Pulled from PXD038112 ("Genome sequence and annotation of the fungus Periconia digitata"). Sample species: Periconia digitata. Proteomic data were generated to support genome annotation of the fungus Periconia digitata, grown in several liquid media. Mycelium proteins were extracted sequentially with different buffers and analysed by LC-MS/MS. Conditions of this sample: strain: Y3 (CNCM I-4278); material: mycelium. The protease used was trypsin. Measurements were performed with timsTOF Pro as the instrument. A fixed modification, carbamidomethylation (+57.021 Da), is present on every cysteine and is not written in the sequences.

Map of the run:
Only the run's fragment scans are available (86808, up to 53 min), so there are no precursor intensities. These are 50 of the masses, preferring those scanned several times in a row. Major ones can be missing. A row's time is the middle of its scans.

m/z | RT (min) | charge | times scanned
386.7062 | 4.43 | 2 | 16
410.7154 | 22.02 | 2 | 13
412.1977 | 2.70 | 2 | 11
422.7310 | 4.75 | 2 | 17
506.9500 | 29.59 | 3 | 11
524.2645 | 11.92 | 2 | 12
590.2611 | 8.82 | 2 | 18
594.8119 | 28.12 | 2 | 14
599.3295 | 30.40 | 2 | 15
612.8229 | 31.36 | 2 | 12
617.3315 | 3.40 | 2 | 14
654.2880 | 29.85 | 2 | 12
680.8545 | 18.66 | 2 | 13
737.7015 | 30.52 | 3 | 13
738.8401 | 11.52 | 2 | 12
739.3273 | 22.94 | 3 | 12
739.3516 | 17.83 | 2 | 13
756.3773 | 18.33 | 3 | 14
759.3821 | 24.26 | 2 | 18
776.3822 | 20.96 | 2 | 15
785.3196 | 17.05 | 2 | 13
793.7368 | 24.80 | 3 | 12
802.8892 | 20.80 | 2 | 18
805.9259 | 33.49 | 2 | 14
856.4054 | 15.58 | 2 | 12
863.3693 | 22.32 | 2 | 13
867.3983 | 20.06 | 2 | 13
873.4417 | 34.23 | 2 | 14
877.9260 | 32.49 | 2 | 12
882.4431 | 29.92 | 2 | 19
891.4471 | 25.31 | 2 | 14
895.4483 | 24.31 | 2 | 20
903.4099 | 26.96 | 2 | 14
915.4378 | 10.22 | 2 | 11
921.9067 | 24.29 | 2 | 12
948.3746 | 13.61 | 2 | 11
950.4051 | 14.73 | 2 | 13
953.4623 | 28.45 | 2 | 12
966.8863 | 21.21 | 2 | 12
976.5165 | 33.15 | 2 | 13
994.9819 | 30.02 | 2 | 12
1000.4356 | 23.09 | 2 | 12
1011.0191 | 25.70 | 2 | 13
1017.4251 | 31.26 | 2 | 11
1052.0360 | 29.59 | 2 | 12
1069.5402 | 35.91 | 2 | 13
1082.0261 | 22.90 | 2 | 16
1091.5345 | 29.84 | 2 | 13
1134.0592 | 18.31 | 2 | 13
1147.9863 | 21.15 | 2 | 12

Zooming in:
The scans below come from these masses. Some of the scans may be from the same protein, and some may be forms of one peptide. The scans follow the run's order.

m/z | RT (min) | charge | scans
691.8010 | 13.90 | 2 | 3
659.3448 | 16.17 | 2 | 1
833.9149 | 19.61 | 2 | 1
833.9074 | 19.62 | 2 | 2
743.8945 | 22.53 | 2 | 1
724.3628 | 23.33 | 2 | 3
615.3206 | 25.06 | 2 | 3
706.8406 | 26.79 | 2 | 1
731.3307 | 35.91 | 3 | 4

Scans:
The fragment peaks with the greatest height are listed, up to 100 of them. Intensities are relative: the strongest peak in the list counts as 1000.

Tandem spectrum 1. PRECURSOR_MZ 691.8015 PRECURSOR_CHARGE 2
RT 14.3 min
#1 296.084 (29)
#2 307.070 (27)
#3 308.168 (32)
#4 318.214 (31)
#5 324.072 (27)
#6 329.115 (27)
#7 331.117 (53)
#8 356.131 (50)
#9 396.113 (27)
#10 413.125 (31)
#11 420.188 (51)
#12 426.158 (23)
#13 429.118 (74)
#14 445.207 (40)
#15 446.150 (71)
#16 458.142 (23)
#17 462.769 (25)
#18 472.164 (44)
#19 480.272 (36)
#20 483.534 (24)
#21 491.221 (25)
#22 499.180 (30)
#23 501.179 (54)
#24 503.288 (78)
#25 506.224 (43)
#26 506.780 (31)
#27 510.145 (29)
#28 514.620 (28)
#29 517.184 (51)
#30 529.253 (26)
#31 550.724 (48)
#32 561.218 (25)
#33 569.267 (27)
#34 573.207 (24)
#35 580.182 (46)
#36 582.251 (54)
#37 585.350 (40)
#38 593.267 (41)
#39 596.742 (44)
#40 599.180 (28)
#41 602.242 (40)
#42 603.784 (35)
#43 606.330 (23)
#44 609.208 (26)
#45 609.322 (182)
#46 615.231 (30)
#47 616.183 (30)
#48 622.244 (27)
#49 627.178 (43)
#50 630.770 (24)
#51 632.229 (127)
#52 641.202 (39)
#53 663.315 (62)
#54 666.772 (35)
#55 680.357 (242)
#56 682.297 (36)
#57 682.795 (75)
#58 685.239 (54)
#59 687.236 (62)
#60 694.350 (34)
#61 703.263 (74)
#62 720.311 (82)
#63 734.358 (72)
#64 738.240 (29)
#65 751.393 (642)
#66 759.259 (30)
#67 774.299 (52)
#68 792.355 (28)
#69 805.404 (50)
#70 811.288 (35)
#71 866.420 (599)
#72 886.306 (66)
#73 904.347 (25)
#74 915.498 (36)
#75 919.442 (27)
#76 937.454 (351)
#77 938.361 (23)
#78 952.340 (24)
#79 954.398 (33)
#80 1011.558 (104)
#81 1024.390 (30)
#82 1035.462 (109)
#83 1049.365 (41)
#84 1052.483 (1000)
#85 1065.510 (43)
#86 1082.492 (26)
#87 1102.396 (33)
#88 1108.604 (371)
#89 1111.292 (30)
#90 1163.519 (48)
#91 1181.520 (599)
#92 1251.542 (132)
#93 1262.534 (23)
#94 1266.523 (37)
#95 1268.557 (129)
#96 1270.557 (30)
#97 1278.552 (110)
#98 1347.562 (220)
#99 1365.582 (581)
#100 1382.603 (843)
Proposed sequence: NSEDADAAEYAVK, 99%
Protein: Vacuolar protein sorting-associated protein 9a (PDIGIT_LOCUS5639, A0A9W4XI86)
Assigned peaks:
331.117: b3
429.118: b4-NH3
446.150: b4
480.272: y4
499.180: b5-H2O
517.184: b5
582.251: y11-H2O^2
609.322: y5
680.357: y6
682.795: precursor-H2O^2
685.239: b7-H2O
734.358: y7-NH3
751.393: y7
866.420: y8
886.306: b9-NH3
919.442: y9-H2O
937.454: y9
1035.462: y10-NH3
1049.365: b10-NH3
1052.483: y10
1163.519: y11-H2O
1181.520: y11
1251.542: y12-NH3
1268.557: y12
1382.603: precursor

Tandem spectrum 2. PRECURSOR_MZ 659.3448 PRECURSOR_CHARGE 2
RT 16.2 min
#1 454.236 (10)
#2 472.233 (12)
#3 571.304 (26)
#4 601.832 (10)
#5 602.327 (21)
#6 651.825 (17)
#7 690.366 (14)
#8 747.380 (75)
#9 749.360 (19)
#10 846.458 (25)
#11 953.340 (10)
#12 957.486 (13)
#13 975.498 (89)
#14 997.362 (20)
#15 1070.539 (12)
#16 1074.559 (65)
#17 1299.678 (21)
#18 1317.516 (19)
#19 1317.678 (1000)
Proposed sequence: DKVEVGVDEVTK, 99%
Protein: Vacuolar protein sorting-associated protein 9a (PDIGIT_LOCUS5639, A0A9W4XI86)
Assigned peaks:
454.236: b4-H2O
472.233: b4
571.304: b5
601.832: y11^2
690.366: y6
747.380: y7
846.458: y8
957.486: y9-H2O
975.498: y9
1070.539: b10
1074.559: y10
1317.678: precursor

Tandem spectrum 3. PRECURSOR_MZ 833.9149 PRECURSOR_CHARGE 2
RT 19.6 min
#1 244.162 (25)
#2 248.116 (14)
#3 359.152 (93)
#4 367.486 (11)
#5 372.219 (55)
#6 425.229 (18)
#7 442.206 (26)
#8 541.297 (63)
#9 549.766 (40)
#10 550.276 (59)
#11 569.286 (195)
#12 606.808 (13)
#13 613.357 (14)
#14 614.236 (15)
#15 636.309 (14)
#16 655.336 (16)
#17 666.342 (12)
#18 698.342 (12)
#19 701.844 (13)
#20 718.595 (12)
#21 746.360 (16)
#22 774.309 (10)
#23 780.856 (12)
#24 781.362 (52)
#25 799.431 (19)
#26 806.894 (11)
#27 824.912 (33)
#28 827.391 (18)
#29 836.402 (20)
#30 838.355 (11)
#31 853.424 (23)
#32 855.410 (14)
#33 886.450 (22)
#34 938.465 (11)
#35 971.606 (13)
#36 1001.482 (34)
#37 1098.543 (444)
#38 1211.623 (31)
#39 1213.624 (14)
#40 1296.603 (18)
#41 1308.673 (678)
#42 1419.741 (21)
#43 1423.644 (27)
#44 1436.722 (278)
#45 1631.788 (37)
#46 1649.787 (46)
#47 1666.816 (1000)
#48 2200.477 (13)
Proposed sequence: TEQPLPDSDAQIQPK, 99%
Protein: Vacuolar protein sorting-associated protein 9a (PDIGIT_LOCUS5639, A0A9W4XI86)
Assigned peaks:
244.162: y2
359.152: b3
372.219: y3
549.766: y10^2
569.286: b5
613.357: y5
614.236: internal PDSDAQ
666.342: b6
781.362: b7
799.431: y7
824.912: precursor-H2O^2
886.450: y8
1001.482: y9
1098.543: y10
1211.623: y11
1308.673: y12
1423.644: b13
1436.722: y13
1666.816: precursor

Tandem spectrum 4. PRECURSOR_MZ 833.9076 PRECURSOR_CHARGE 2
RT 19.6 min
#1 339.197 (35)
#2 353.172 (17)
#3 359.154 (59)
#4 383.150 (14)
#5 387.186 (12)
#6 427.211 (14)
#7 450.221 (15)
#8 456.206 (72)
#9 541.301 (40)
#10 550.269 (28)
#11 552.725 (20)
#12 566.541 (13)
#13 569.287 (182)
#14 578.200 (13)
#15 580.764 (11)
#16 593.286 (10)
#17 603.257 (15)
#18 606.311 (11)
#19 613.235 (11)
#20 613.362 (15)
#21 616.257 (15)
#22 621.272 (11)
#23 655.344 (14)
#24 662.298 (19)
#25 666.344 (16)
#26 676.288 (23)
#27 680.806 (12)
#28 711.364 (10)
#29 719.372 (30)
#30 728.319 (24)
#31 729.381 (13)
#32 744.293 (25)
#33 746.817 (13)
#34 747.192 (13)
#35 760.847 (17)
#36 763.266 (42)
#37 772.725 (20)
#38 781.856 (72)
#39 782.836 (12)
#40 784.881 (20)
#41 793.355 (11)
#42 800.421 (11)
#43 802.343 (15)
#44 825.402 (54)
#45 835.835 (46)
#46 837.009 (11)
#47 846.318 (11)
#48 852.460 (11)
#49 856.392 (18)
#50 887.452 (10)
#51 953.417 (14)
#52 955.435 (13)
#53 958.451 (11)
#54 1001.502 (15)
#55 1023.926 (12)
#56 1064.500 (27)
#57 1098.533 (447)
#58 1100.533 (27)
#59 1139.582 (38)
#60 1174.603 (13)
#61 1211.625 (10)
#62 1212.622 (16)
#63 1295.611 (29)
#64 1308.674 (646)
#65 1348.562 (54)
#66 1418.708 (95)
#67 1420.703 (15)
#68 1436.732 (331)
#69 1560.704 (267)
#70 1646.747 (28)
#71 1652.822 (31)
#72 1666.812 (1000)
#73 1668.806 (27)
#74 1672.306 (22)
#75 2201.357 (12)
The same precursor as scan 3 and at about the same time. Recurring here: scan 3's b5, b6, y5, y9, y10, y11, y12 and y13.
Proposed sequence: TEQPLPDSDAQIQPK, 99%
Protein: Vacuolar protein sorting-associated protein 9a (PDIGIT_LOCUS5639, A0A9W4XI86)
Assigned peaks:
359.154: b3
456.206: b4
569.287: b5
606.311: y11^2
613.362: y5
666.344: b6
825.402: precursor-NH3^2
1001.502: y9
1098.533: y10
1211.625: y11
1212.622: y11 iso1
1295.611: b12
1308.674: y12
1418.708: y13-H2O
1436.732: y13
1666.812: precursor

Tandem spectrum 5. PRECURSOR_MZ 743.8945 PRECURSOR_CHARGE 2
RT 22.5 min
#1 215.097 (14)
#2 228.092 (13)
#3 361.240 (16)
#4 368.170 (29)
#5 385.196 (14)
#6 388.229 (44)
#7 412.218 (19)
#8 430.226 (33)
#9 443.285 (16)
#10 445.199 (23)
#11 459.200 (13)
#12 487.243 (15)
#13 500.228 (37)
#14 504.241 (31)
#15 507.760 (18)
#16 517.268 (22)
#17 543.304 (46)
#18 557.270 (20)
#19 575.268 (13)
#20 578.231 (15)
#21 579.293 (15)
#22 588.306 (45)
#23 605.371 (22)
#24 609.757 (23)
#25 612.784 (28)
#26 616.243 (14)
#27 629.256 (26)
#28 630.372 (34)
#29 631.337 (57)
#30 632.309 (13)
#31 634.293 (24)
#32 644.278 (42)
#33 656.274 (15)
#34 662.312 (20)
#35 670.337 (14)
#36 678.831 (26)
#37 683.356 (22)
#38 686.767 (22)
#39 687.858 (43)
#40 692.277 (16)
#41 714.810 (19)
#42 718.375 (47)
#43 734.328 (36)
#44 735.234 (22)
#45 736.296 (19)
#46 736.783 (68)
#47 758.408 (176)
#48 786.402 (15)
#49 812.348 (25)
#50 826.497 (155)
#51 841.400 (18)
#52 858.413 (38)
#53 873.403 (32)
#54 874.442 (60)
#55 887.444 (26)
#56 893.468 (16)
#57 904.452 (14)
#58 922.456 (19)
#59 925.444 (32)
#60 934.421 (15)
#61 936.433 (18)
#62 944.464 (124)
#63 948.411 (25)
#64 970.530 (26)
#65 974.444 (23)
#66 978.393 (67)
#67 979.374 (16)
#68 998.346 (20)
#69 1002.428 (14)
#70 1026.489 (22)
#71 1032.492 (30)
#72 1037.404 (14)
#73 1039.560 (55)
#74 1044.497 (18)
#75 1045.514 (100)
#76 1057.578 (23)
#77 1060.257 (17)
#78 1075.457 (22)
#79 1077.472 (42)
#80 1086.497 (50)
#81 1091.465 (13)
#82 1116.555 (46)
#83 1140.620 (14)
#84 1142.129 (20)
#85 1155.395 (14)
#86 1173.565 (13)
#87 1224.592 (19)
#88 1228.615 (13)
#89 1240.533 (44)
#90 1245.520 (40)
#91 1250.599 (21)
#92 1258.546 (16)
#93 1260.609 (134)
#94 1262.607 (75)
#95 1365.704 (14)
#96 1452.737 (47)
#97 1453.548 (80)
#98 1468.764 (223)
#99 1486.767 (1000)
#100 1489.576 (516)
Proposed sequence: LISGATGEGLAENVR, 99%
Protein: T6SS Phospholipase effector Tle1-like catalytic domain-containing protein (PDIGIT_LOCUS13572, A0A9W4UQD8)
Assigned peaks:
388.229: y3
517.268: y4
543.304: b6
588.306: y5
678.831: y14-NH3^2
758.408: y7
786.402: b9
887.444: y8
944.464: y9
970.530: b11
1045.514: y10
1116.555: y11
1173.565: y12
1260.609: y13
1486.767: precursor

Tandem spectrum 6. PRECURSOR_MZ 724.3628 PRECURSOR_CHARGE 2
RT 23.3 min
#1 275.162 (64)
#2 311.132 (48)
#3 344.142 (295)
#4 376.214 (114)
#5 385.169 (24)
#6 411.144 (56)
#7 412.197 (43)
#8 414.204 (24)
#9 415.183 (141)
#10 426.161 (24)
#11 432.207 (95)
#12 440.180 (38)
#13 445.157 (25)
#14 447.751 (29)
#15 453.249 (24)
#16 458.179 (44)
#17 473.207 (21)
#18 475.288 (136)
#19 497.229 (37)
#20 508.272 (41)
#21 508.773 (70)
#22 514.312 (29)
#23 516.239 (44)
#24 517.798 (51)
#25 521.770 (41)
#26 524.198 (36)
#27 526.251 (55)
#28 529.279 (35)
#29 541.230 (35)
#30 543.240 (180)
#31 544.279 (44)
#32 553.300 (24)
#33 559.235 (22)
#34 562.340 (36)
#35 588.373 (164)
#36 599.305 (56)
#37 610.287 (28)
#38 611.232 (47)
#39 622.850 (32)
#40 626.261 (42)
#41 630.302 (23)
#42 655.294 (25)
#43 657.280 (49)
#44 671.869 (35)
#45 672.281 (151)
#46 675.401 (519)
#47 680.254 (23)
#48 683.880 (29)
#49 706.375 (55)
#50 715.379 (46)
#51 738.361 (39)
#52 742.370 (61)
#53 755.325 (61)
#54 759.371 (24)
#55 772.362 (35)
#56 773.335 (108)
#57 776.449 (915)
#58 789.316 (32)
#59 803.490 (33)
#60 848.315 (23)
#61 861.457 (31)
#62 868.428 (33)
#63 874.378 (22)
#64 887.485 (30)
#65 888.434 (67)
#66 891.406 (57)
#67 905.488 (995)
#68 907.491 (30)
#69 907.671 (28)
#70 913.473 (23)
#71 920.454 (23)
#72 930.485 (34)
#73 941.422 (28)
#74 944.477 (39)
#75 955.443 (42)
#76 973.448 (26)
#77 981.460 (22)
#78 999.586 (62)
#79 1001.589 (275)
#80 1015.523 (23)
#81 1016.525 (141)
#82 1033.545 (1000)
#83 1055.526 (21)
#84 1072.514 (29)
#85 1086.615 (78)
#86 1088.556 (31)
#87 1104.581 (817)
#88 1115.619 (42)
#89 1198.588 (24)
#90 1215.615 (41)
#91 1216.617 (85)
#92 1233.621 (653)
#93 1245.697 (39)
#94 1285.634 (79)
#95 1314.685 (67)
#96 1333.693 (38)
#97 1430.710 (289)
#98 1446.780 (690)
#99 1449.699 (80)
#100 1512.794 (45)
Proposed sequence: none found

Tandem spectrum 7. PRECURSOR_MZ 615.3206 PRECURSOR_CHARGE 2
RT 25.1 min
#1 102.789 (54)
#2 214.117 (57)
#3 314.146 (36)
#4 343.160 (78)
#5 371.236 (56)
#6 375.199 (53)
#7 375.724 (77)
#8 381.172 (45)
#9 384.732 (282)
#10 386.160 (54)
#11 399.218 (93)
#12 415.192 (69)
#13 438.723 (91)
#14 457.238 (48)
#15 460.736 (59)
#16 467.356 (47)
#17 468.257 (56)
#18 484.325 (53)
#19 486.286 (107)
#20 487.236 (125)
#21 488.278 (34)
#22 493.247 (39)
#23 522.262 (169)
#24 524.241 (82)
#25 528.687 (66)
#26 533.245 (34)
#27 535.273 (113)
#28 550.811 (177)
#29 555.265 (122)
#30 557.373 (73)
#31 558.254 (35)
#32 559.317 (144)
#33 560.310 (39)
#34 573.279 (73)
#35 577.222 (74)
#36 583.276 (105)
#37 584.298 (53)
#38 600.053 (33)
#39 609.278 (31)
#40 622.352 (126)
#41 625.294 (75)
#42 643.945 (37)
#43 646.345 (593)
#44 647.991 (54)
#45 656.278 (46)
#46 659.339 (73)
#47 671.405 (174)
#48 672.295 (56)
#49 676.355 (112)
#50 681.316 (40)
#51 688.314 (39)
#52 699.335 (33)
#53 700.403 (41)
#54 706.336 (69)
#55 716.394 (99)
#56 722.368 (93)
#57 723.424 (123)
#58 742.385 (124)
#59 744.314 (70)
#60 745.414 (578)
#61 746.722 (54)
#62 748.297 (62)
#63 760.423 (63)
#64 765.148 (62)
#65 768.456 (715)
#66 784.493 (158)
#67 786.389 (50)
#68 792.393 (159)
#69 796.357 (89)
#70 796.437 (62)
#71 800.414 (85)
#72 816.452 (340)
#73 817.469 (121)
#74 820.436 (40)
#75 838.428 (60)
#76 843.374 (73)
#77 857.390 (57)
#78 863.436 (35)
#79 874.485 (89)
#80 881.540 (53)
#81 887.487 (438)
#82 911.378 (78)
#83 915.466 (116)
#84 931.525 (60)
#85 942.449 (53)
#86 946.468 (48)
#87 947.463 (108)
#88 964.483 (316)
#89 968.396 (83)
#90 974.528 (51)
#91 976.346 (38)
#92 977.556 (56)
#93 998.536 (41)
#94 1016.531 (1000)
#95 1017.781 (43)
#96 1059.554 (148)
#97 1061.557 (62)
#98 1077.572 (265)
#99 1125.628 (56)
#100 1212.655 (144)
Proposed sequence: NVEAAVSAIAER, 99%
Protein: Vacuolar protein sorting-associated protein 9a (PDIGIT_LOCUS5639, A0A9W4XI86)
Assigned peaks:
214.117: b2
343.160: b3
375.199: y3
488.278: y4
559.317: y5
584.298: b6
646.345: y6
745.414: y7
816.452: y8
838.428: b9-NH3
887.487: y9
1016.531: y10

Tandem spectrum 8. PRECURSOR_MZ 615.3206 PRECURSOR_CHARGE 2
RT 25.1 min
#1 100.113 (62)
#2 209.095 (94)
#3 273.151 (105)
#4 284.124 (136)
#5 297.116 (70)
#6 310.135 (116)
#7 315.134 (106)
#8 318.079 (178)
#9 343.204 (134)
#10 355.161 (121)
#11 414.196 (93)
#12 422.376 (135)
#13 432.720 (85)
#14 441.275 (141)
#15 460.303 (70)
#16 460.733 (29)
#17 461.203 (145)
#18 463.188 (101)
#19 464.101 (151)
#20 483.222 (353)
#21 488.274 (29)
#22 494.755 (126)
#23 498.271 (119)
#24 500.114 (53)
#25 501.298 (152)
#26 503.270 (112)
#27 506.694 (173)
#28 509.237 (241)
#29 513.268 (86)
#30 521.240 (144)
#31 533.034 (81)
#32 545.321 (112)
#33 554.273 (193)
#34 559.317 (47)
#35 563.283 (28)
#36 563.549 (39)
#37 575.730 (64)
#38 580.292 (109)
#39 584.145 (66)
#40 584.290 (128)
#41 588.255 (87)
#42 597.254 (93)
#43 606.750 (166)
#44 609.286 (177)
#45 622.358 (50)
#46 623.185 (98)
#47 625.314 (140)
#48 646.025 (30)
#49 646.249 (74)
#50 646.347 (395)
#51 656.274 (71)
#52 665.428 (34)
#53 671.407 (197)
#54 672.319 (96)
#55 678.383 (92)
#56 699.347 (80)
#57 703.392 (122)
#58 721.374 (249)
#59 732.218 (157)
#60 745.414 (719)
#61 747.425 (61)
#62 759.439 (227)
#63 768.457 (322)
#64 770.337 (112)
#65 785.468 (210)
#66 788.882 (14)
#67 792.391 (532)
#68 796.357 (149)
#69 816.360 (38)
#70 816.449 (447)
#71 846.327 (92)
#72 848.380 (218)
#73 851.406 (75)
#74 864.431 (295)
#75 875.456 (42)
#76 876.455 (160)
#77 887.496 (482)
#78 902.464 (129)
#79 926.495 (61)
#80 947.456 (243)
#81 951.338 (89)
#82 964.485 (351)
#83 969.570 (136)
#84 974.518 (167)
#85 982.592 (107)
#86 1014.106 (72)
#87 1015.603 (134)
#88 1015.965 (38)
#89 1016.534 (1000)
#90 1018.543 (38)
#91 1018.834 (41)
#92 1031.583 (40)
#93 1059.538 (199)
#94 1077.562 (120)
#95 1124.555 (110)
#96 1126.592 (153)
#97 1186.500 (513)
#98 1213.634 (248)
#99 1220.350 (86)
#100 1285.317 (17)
The same precursor as scan 7 and at about the same time. The peaks in common include that scan's b6, y4, y5, y6, y7, y8, y9 and y10.
Proposed sequence: NVEAAVSAIAER, 99%
Protein: Vacuolar protein sorting-associated protein 9a (PDIGIT_LOCUS5639, A0A9W4XI86)
Assigned peaks:
414.196: b4
488.274: y4
559.317: y5
584.290: b6
646.347: y6
745.414: y7
816.449: y8
887.496: y9
926.495: b10
1016.534: y10

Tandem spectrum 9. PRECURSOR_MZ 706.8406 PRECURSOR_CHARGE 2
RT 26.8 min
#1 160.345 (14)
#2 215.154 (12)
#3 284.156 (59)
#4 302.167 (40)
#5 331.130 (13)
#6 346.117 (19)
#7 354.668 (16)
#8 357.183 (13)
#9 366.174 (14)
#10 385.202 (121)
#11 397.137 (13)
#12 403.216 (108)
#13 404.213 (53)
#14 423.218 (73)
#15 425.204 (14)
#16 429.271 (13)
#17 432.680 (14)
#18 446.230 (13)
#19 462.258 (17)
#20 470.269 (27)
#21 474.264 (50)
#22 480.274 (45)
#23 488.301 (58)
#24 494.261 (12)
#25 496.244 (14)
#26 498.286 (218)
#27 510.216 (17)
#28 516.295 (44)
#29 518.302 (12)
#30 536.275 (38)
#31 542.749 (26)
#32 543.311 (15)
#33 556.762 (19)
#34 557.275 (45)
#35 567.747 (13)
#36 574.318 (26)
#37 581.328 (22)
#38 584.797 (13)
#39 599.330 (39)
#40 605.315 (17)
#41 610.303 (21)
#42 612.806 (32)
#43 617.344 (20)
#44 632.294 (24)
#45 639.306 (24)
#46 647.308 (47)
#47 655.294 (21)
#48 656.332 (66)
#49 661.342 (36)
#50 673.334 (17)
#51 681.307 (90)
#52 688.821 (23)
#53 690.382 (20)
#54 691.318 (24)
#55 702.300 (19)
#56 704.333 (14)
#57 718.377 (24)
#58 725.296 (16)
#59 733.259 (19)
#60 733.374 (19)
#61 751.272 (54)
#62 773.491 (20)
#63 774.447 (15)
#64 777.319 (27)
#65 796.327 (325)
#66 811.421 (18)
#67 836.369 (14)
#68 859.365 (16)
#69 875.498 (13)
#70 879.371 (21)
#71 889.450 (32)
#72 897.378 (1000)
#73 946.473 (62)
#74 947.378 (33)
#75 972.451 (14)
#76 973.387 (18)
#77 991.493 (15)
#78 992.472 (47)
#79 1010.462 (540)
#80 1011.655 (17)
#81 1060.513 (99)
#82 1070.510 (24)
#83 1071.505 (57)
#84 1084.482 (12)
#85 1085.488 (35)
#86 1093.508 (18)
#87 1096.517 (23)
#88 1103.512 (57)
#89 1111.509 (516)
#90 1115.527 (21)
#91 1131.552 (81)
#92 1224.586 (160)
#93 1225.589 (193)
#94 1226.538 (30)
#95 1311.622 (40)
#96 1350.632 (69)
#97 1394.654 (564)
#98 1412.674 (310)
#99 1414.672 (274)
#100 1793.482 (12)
Proposed sequence: TSLTITDEEFEK, 99%
Protein: Vacuolar protein sorting-associated protein 9a (PDIGIT_LOCUS5639, A0A9W4XI86)
Assigned peaks:
284.156: b3-H2O
302.167: b3
385.202: b4-H2O
403.216: b4
423.218: y3
429.271: internal LTIT
488.301: a5
498.286: b5-H2O
516.295: b5
599.330: b6-H2O
612.806: y10^2
617.344: b6
647.308: y11-H2O^2
656.332: y11^2
681.307: y5
796.327: y6
879.371: y7-H2O
897.378: y7
972.451: b9-H2O
992.472: y8-H2O
1010.462: y8
1093.508: y9-H2O
1111.509: y9
1224.586: y10
1225.589: y10 iso1
1311.622: y11
1412.674: precursor

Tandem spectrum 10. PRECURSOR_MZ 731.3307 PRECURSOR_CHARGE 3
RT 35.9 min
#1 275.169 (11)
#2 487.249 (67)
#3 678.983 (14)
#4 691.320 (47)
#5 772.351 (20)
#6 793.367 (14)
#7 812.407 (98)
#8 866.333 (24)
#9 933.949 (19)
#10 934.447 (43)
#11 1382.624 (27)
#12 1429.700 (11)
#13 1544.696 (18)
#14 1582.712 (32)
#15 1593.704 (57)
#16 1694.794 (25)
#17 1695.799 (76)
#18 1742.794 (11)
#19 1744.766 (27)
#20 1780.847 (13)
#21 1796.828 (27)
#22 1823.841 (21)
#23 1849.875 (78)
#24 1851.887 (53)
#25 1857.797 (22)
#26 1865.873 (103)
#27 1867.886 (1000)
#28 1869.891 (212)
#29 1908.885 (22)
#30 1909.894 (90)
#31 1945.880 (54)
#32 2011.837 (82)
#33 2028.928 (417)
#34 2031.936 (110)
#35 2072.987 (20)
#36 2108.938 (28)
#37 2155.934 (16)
Proposed sequence: no peptide assigned

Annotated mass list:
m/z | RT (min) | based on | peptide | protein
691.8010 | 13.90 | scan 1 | NSEDADAAEYAVK | Vacuolar protein sorting-associated protein 9a (A0A9W4XI86)
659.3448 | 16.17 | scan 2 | DKVEVGVDEVTK | Vacuolar protein sorting-associated protein 9a (A0A9W4XI86)
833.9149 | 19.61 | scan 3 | TEQPLPDSDAQIQPK | Vacuolar protein sorting-associated protein 9a (A0A9W4XI86)
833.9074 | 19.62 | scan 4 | TEQPLPDSDAQIQPK | Vacuolar protein sorting-associated protein 9a (A0A9W4XI86)
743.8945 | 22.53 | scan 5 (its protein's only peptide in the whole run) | LISGATGEGLAENVR | T6SS Phospholipase effector Tle1-like catalytic domain-containing protein (A0A9W4UQD8) (rests on one peptide)
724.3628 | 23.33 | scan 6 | unlabelled | -
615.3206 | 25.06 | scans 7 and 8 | NVEAAVSAIAER | Vacuolar protein sorting-associated protein 9a (A0A9W4XI86)
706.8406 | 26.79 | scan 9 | TSLTITDEEFEK | Vacuolar protein sorting-associated protein 9a (A0A9W4XI86)
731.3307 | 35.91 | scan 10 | unlabelled | -

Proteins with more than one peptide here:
- Scans 1, 2, 3, 4, 7, 8 and 9: 5 peptides of Vacuolar protein sorting-associated protein 9a (PDIGIT_LOCUS5639, A0A9W4XI86). These scans cover residues 84-95, 129-143, 215-227 and 617-640 of its 878 residues.